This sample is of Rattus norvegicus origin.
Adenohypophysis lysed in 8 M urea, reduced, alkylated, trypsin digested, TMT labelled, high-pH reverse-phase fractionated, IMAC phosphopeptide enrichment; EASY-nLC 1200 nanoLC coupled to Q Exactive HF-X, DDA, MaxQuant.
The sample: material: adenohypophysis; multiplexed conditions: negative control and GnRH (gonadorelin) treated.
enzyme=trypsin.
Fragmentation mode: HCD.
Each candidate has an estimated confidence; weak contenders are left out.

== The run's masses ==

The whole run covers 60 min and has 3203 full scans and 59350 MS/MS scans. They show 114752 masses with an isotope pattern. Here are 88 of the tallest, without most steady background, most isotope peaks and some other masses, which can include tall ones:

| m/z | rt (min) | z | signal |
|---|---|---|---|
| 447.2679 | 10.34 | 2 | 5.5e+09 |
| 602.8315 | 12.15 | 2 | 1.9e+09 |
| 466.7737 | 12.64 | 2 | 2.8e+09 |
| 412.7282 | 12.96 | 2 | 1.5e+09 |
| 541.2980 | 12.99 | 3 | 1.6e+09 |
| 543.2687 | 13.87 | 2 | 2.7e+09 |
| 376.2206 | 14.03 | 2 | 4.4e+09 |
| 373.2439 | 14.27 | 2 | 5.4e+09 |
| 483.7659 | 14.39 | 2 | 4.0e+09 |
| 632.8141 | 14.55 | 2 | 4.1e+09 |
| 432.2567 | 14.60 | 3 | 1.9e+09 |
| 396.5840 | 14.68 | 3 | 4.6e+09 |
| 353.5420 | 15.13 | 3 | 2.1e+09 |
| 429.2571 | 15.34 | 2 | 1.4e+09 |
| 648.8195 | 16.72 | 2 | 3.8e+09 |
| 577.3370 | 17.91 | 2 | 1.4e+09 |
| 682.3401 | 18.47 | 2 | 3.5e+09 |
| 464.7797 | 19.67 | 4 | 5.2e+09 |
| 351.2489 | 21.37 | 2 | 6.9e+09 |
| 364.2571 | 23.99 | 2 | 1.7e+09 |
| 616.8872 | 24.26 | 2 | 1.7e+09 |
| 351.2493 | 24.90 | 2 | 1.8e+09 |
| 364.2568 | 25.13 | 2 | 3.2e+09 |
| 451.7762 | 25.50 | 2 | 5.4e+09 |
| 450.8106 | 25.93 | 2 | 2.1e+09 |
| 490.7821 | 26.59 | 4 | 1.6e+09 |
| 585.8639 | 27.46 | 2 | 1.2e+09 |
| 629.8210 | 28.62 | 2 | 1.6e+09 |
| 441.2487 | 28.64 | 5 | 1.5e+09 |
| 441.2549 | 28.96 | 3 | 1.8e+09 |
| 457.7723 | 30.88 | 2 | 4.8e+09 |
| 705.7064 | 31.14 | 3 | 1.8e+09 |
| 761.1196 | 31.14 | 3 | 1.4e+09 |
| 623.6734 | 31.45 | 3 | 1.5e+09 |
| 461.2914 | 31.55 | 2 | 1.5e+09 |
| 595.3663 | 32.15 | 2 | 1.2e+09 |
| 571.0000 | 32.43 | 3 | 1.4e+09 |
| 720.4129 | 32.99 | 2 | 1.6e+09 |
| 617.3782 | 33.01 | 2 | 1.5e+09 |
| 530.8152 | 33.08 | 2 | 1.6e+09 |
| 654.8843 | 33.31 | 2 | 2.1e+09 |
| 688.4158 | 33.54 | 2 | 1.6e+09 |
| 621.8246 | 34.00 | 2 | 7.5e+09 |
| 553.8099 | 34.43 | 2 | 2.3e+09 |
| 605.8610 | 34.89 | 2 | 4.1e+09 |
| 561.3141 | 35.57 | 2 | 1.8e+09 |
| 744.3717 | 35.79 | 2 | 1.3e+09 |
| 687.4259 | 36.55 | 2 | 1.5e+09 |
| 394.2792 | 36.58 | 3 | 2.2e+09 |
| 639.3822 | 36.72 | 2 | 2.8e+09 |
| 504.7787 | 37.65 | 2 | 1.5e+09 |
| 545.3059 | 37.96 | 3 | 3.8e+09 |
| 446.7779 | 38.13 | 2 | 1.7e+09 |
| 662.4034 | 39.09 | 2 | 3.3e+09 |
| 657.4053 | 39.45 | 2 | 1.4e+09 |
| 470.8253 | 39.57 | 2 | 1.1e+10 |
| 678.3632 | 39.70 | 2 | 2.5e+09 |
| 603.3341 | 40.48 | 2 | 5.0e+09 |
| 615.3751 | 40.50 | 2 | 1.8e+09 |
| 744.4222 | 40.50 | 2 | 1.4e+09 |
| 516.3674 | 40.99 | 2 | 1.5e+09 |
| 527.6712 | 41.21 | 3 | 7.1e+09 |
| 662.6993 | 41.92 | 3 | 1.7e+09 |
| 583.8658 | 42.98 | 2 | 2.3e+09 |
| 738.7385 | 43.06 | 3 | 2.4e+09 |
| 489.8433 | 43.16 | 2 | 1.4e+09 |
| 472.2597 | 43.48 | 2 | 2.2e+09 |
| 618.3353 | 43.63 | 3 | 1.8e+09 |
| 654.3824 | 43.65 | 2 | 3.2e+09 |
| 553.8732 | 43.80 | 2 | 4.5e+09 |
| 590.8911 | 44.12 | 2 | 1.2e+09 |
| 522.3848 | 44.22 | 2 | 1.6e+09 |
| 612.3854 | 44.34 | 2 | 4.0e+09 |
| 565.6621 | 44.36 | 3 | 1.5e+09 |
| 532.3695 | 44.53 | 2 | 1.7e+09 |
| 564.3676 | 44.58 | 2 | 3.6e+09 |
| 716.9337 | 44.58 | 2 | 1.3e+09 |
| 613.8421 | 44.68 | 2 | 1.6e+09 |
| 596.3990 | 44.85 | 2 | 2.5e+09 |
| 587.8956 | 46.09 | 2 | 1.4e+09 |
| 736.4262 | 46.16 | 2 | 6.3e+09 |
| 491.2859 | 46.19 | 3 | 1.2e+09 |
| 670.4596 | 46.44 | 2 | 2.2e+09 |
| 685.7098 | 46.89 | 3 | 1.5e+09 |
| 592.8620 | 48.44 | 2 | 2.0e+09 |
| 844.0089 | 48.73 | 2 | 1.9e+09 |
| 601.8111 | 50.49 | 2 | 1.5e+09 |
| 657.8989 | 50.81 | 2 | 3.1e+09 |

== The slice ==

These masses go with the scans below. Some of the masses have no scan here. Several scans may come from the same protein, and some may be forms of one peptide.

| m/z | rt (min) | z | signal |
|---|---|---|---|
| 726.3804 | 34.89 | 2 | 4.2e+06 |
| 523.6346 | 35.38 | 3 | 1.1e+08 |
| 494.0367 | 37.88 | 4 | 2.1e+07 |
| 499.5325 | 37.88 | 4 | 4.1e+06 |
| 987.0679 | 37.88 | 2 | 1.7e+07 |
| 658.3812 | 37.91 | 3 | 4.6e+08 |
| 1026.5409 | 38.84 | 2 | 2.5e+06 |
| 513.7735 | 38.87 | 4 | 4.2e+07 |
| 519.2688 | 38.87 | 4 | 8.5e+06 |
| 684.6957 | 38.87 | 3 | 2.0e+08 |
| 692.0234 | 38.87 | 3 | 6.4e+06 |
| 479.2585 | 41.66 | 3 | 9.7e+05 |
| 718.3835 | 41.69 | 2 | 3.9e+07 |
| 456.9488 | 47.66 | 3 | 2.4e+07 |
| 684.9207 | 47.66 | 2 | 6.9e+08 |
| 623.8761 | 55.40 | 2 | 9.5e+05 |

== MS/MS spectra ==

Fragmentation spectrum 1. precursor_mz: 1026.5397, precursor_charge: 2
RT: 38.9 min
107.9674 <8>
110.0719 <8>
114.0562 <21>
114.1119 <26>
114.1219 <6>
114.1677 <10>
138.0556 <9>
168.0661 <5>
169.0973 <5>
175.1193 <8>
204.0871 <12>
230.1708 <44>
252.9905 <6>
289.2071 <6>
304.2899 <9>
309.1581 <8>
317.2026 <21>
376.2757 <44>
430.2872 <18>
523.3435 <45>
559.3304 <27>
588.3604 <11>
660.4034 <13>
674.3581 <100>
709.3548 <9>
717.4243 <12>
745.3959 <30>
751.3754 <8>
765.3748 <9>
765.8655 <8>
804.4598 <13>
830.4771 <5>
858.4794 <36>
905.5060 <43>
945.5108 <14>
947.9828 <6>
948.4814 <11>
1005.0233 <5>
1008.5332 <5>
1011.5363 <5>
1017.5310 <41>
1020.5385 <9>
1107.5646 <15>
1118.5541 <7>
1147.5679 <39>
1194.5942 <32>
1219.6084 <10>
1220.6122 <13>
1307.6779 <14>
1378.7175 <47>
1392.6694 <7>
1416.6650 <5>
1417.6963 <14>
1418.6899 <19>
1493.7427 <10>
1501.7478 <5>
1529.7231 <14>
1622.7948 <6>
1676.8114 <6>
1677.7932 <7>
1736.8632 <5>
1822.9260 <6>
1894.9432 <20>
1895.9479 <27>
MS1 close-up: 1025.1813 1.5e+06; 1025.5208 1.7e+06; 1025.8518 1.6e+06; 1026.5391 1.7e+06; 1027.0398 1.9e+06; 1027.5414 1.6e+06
Peak identities:
376.2757,y1
523.3435,y2
660.4034,y3
717.4243,y4
804.4598,y5
905.5060,y6
1020.5385,y7
1107.5646,y8
1194.5942,y9
1307.6779,y10
1378.7175,y11
1493.7427,y12
1622.7948,y13
317.2026,b1
430.2872,b2
559.3304,b3
674.3581,b4
745.3959,b5
858.4794,b6
945.5108,b7
1147.5679,b9
1392.6694,b12
1529.7231,b13
765.3748,b13^2
1676.8114,b14
289.2071,a1
1017.5310,precursor-H2O^2
110.0719,imm H
230.1708,whole tag
Leading candidate: (tmt)-SLEDALSSDTSGHFK(tmt) - 99%
Source protein: Annexin A6 (Anxa6, P48037)

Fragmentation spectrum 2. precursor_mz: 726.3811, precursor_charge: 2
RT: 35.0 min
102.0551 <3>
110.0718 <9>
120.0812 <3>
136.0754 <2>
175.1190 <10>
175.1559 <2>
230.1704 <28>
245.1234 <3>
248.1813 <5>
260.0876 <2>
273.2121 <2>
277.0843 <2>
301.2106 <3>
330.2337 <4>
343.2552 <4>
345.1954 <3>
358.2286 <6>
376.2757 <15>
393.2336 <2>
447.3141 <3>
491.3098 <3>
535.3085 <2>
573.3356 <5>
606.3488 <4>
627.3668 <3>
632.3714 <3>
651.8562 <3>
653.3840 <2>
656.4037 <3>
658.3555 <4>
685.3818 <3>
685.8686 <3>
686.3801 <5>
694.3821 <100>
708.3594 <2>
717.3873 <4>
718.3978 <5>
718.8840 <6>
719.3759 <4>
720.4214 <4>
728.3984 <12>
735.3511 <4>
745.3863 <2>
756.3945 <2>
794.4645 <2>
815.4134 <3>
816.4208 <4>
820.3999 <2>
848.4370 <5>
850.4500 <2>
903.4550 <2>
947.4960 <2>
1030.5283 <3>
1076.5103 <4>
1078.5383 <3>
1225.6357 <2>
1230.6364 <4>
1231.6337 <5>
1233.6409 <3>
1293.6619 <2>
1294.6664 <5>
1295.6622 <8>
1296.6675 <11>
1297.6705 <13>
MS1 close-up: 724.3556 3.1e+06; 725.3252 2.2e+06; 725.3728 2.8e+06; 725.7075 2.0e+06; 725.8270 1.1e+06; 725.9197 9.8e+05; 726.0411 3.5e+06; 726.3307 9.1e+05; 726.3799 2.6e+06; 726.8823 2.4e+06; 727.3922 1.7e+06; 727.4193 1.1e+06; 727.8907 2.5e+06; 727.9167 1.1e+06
Peak identities:
175.1190,y1
632.3714,y6
947.4960,y8
358.2286,b1
245.1234,y2-NH3
1030.5283,y9-CH4SO
1076.5103,y9-H2O
330.2337,a1
694.3821,precursor-CH4SO^2
102.0551,imm E
230.1704,whole tag
Leading candidate: (tmt)-QM(ox)WELSAVSR - 60%
Source protein: Annexin A6 (Anxa6, P48037), if the peptide is right

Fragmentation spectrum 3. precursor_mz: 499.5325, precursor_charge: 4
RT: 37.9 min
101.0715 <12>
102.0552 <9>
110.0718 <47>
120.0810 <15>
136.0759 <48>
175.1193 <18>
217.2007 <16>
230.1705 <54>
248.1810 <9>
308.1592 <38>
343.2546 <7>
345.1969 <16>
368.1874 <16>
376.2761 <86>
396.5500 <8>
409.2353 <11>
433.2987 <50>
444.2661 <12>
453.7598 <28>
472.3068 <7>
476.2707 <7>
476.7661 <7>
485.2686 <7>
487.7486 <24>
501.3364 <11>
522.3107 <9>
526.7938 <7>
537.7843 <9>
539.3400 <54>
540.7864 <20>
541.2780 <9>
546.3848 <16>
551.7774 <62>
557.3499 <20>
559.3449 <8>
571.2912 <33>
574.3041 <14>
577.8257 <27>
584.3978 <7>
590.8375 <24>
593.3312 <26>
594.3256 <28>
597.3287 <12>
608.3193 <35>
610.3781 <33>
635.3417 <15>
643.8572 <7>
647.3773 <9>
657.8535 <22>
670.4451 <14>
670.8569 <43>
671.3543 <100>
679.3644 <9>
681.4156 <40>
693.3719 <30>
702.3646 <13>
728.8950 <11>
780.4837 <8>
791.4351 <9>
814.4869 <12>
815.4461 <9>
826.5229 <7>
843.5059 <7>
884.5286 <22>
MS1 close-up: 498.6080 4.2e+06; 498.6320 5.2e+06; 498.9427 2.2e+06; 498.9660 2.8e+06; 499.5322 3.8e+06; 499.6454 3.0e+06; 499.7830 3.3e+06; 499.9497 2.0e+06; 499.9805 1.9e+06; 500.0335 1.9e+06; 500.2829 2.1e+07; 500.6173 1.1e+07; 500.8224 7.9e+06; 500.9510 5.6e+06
Peak identities: no ion series assigned
Leading candidate: unidentified

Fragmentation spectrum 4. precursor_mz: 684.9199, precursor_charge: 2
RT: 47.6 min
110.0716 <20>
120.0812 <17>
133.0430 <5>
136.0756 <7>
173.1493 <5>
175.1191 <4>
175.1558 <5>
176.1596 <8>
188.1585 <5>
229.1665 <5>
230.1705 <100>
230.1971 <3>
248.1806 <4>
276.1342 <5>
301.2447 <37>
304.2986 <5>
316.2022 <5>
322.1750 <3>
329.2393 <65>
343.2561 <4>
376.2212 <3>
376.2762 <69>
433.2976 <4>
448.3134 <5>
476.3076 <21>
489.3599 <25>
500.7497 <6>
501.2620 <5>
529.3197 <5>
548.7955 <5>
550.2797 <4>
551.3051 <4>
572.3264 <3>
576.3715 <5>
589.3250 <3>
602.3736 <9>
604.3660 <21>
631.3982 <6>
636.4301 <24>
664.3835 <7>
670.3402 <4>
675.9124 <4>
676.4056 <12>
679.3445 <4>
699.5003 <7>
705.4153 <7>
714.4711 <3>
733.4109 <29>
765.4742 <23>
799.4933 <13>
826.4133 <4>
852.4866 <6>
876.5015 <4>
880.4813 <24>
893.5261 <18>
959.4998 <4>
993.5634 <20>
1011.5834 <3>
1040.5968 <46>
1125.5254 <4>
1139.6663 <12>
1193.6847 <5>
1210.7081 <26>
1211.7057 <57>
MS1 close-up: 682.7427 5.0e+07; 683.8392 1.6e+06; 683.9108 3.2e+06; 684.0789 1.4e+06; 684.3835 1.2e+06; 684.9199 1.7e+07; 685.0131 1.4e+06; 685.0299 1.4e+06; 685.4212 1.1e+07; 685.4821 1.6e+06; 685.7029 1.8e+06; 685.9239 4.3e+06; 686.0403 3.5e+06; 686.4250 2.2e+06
Peak identities:
376.2762,y1
489.3599,y2
636.4301,y3
765.4742,y4
893.5261,y5
1040.5968,y6
329.2393,b1
476.3076,b2
604.3660,b3
733.4109,b4
880.4813,b5
993.5634,b6
876.5015,y5-NH3
301.2447,a1
448.3134,a2
576.3715,a3
705.4153,a4
852.4866,a5
675.9124,precursor-H2O^2
676.4056,precursor-NH3^2
276.1342,int. FQ
120.0812,imm F
230.1705,whole tag
Leading candidate: (tmt)-VFQEFIK(tmt) - 99%
Source protein: Annexin A6 (Anxa6, P48037)

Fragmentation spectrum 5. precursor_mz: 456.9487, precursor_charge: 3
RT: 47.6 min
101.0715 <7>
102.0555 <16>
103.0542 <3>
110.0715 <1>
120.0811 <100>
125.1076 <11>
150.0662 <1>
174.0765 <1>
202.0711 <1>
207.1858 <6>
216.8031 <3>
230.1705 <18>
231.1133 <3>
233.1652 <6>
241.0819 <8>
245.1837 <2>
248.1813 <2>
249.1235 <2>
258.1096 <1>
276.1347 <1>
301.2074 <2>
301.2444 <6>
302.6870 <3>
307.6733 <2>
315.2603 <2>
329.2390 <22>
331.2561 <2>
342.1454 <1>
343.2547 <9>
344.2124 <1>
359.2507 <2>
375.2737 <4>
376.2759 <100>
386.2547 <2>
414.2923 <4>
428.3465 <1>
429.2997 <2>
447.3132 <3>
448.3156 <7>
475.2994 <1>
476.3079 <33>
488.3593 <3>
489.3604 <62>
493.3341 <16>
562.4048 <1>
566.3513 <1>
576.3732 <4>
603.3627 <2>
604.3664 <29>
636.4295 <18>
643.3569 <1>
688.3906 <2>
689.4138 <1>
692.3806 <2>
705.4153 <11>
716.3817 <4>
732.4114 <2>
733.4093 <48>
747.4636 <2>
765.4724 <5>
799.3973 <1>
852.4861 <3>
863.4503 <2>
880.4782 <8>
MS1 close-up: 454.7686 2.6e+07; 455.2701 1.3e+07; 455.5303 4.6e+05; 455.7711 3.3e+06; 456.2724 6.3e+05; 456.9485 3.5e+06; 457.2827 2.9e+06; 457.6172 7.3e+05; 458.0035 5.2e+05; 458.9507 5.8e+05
Same neutral mass as scan 4, in a different charge state and at about the same time. Shared peaks include scan 4's b2, b3, b4, b5, y1, y2, y3 and y4.
Peak identities:
376.2759,y1
489.3604,y2
245.1837,y2^2
636.4295,y3
765.4724,y4
329.2390,b1
476.3079,b2
604.3664,b3
733.4093,b4
880.4782,b5
359.2507,y1-NH3
747.4636,y4-H2O
716.3817,b4-NH3
863.4503,b5-NH3
301.2444,a1
448.3156,a2
576.3732,a3
705.4153,a4
852.4861,a5
258.1096,int. QE
276.1347,int. FQ
101.0715,imm Q
102.0555,imm E
120.0811,imm F
230.1705,whole tag
Leading candidate: (tmt)-VFQEFIK(tmt) - 99%
Source protein: Annexin A6 (Anxa6, P48037)

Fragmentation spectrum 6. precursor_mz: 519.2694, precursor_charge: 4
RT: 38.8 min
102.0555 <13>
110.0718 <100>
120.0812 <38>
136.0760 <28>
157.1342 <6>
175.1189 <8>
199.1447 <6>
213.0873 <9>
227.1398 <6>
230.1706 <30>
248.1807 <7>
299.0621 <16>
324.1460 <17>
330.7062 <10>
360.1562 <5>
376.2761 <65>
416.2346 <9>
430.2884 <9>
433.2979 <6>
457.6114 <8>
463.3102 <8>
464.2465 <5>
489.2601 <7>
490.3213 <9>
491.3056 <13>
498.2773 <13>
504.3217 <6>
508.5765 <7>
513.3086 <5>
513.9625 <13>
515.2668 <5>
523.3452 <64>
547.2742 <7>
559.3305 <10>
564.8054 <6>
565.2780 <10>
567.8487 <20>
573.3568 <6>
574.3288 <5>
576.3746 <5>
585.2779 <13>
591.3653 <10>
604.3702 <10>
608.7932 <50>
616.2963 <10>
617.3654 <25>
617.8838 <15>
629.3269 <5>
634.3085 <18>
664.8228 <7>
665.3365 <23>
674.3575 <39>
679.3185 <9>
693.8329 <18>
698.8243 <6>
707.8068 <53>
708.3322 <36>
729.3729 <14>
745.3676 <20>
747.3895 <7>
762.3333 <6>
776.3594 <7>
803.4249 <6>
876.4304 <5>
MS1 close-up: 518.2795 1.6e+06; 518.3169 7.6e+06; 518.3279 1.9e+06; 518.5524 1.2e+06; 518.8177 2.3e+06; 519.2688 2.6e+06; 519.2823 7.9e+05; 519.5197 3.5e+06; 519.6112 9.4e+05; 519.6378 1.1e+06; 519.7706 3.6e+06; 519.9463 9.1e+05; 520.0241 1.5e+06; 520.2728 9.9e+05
Against scan 1, this peptide measures about 21.98 Da heavier. Recurring here: scan 1's b2, b3, b4, y1 and y2. Moved by the same mass, divided by the ion's charge: that scan's b13^2 to 776.3594.
Peak identities:
376.2761,y1
523.3452,y2
330.7062,y3^2
565.2780,y8^2
608.7932,y9^2
665.3365,y10^2
430.2884,b2
559.3305,b3
674.3575,b4
776.3594,b13^2
102.0555,imm E
110.0718,imm H
120.0812,imm F
230.1706,whole tag
Leading candidate: (tmt)-SLEDALSSDTSGHFK(tmt) with a sodium ion in place of a proton (+21.982 Da) (unlocalised) - 90%
Source protein: Annexin A6 (Anxa6, P48037)

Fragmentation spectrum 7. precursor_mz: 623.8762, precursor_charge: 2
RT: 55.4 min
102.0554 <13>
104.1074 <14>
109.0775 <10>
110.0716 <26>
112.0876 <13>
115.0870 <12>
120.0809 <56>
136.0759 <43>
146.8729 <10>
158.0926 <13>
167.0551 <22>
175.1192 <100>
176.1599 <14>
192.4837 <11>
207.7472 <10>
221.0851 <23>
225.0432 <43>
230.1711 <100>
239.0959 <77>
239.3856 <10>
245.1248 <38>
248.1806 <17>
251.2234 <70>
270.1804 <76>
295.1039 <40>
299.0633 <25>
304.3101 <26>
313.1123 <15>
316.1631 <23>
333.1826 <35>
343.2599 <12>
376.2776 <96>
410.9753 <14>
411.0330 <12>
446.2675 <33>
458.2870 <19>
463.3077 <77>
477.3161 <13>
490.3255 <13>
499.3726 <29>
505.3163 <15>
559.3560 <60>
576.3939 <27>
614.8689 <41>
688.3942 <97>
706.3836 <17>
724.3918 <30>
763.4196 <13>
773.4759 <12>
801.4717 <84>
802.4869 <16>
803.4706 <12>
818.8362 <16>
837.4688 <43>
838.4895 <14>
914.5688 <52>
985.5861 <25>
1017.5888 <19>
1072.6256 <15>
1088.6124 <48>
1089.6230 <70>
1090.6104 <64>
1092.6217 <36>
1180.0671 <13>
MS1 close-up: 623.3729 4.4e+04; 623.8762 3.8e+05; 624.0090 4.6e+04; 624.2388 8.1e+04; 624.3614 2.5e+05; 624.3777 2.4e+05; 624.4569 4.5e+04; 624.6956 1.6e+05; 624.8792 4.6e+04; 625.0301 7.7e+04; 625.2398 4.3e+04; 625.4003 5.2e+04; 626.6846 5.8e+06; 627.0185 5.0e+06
Peak identities:
175.1192,y1
333.1826,b1
446.2675,b2
559.3560,b3
688.3942,b4
801.4717,b5
914.5688,b6
985.5861,b7
1072.6256,b8
158.0926,y1-NH3
245.1248,y2-NH3
316.1631,y3-NH3
614.8689,precursor-H2O^2
102.0554,imm E
112.0876,imm R-NH3
230.1711,whole tag
Leading candidate: (tmt)-CLIEILASR - 99%
Source protein: Annexin A6 (Anxa6, P48037) (or a close relative)

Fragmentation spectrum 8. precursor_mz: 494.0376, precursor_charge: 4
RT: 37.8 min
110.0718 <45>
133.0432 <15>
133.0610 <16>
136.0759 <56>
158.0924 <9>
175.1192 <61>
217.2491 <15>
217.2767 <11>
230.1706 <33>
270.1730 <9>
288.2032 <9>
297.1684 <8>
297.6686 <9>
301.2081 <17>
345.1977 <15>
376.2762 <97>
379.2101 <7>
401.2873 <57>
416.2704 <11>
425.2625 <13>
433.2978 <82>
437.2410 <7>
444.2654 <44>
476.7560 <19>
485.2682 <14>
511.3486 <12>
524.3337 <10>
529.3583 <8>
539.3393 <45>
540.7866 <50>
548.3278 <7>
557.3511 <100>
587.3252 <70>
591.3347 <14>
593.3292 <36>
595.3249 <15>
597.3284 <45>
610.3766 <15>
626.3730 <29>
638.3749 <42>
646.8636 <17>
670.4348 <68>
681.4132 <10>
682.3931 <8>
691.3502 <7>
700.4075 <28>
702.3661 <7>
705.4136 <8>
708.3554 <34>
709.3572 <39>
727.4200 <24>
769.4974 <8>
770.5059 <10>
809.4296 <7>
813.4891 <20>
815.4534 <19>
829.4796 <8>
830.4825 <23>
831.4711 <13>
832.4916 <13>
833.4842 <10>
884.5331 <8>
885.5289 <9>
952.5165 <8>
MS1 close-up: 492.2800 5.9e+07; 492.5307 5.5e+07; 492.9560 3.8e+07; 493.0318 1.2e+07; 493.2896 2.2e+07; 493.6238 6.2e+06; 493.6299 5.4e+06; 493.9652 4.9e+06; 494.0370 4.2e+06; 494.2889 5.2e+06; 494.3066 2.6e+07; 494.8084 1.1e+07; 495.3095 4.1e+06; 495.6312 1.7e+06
Peak identities:
376.2762,y1
539.3393,y2
270.1730,y2^2
610.3766,y3
681.4132,y4
702.3661,b4
815.4534,b5
952.5165,b6
476.7560,b6^2
540.7866,b7^2
597.3284,b8^2
646.8636,b9^2
379.2101,int. QIH
110.0718,imm H
136.0759,imm Y
230.1706,whole tag
Leading candidate: (tmt)-TNEQIHQLVAAYK(tmt) - 99%
Source protein: Annexin A6 (Anxa6, P48037)

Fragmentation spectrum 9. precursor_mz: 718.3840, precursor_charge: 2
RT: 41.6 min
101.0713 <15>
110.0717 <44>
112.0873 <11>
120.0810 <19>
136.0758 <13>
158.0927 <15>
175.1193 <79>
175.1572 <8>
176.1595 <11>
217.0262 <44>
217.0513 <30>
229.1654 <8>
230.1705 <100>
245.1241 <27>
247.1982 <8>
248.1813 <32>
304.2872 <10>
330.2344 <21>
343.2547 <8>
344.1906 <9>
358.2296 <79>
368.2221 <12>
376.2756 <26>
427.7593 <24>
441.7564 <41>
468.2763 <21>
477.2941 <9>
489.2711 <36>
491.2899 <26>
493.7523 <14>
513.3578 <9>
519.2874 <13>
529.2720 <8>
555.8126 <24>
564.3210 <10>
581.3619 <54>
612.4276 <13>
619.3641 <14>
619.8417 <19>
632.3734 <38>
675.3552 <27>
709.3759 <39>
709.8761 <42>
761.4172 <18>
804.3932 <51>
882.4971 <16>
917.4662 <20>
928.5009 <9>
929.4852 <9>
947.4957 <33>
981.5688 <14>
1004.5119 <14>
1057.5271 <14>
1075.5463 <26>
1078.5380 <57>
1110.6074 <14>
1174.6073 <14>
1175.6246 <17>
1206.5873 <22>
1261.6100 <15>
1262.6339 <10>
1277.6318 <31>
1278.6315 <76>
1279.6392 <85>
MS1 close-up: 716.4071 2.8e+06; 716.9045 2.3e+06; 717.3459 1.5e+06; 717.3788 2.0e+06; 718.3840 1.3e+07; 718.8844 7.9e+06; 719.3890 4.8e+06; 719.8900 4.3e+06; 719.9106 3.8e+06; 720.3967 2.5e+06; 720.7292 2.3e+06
Peak identities:
175.1193,y1
519.2874,y5
632.3734,y6
761.4172,y7
947.4957,y8
1078.5380,y9
358.2296,b1
489.2711,b2
675.3552,b3
804.3932,b4
1004.5119,b6
1075.5463,b7
1174.6073,b8
158.0927,y1-NH3
245.1241,y2-NH3
344.1906,y3-NH3
929.4852,y8-H2O
1057.5271,b7-H2O
330.2344,a1
709.3759,precursor-H2O^2
709.8761,precursor-NH3^2
101.0713,imm Q
112.0873,imm R-NH3
230.1705,whole tag
Leading candidate: (tmt)-QMWELSAVSR - 99%
Source protein: Annexin A6 (Anxa6, P48037)

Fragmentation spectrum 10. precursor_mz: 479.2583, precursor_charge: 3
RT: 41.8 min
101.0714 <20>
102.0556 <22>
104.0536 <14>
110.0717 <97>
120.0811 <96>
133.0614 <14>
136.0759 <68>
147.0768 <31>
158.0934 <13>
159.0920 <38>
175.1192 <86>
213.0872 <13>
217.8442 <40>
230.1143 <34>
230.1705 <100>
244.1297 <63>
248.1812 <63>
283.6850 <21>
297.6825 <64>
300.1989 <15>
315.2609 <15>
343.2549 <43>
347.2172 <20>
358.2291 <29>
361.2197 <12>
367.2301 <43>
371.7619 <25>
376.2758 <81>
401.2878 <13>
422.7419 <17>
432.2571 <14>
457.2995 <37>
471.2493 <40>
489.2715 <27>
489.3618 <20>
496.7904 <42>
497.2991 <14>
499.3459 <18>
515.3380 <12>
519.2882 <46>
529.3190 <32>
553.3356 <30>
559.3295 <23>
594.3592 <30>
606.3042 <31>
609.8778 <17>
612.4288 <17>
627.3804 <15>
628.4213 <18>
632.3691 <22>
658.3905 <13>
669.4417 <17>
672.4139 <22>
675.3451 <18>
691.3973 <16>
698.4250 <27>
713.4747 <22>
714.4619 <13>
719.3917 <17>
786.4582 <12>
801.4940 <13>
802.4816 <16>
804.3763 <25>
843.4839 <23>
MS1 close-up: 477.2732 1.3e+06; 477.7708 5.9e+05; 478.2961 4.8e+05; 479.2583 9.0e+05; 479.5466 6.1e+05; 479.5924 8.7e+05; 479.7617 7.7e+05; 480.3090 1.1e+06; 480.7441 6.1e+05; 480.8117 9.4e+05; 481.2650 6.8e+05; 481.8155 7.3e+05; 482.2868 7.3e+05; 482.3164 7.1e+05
The same neutral mass as scan 9, at another charge and at about the same time. Recurring here: that scan's b1, b2, b3, y1, y5 and y6.
Peak identities:
175.1192,y1
361.2197,y3
432.2571,y4
519.2882,y5
632.3691,y6
358.2291,b1
489.2715,b2
675.3451,b3
158.0934,y1-NH3
101.0714,imm Q
102.0556,imm E
104.0536,imm M
159.0920,imm W
230.1705,whole tag
Leading candidate: (tmt)-QMWELSAVSR - 99%
Source protein: Annexin A6 (Anxa6, P48037)

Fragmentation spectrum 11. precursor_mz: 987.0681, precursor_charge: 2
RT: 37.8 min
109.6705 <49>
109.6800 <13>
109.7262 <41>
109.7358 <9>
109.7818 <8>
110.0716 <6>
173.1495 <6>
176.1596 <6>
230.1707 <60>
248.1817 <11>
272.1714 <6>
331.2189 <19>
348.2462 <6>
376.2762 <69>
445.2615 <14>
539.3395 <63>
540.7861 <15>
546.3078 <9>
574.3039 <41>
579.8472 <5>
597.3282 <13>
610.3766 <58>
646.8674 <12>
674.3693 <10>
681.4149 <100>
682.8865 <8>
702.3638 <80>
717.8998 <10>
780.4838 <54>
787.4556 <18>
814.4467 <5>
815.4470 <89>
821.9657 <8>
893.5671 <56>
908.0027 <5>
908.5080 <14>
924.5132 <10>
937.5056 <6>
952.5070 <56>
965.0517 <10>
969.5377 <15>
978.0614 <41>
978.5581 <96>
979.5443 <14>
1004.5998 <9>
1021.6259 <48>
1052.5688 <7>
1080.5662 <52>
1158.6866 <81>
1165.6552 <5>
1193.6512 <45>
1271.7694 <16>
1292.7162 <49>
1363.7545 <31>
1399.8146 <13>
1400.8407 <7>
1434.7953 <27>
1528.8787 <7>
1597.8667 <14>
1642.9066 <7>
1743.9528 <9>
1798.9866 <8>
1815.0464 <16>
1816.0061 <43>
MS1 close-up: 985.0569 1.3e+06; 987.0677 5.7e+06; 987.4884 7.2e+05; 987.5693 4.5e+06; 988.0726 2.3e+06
The same neutral mass as scan 8, in a different charge state and at about the same time. Recurring here: scan 8's b6, b7^2, b8^2, b9^2, y1, y2, y3 and y4.
Peak identities:
376.2762,y1
539.3395,y2
610.3766,y3
681.4149,y4
780.4838,y5
893.5671,y6
1021.6259,y7
1158.6866,y8
579.8472,y8^2
1271.7694,y9
1528.8787,y11
1642.9066,y12
821.9657,y12^2
331.2189,b1
445.2615,b2
574.3039,b3
702.3638,b4
815.4470,b5
952.5070,b6
1080.5662,b7
540.7861,b7^2
1193.6512,b8
597.3282,b8^2
1292.7162,b9
646.8674,b9^2
1363.7545,b10
1434.7953,b11
717.8998,b11^2
1597.8667,b12
1004.5998,y7-NH3
546.3078,a3
674.3693,a4
787.4556,a5
924.5132,a6
1052.5688,a7
1165.6552,a8
978.0614,precursor-H2O^2
978.5581,precursor-NH3^2
110.0716,imm H
230.1707,whole tag
Leading candidate: (tmt)-TNEQIHQLVAAYK(tmt) - 99%
Source protein: Annexin A6 (Anxa6, P48037)

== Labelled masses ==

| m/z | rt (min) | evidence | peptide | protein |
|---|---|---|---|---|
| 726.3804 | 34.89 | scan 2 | (tmt)-QM(ox)WELSAVSR (uncertain) | Anxa6, if the peptide is right |
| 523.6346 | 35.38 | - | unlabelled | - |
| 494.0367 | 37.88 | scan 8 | (tmt)-TNEQIHQLVAAYK(tmt) | Anxa6 |
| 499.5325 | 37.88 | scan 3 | unlabelled | - |
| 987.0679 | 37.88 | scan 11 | (tmt)-TNEQIHQLVAAYK(tmt) | Anxa6 |
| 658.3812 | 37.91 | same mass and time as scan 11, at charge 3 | (tmt)-TNEQIHQLVAAYK(tmt) | Anxa6 |
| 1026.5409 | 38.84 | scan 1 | (tmt)-SLEDALSSDTSGHFK(tmt) | Anxa6 |
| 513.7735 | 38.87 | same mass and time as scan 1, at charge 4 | (tmt)-SLEDALSSDTSGHFK(tmt) | Anxa6 |
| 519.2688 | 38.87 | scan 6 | (tmt)-SLEDALSSDTSGHFK(tmt) plus a sodium ion in place of a proton (+21.982 Da), site not determined | Anxa6 |
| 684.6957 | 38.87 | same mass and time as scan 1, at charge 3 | (tmt)-SLEDALSSDTSGHFK(tmt) | Anxa6 |
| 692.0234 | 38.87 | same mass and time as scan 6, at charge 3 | (tmt)-SLEDALSSDTSGHFK(tmt) + a sodium ion in place of a proton (+21.982 Da) (site open) | Anxa6 |
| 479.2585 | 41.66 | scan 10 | (tmt)-QMWELSAVSR | Anxa6 |
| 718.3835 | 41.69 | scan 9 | (tmt)-QMWELSAVSR | Anxa6 |
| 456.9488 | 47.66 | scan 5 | (tmt)-VFQEFIK(tmt) | Anxa6 |
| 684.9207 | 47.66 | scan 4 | (tmt)-VFQEFIK(tmt) | Anxa6 |
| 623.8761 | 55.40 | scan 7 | (tmt)-CLIEILASR | Anxa6 (or a close relative) |

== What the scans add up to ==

- Scans 1, 4, 5, 6, 7, 8, 9, 10 and 11: 5 peptides of Annexin A6 (Anxa6, P48037). These scans cover residues 114-135, 341-350, 484-498 and 562-568 of its 673 residues. 1 of the peptides could also come from a close relative. Scan 2 may belong here too.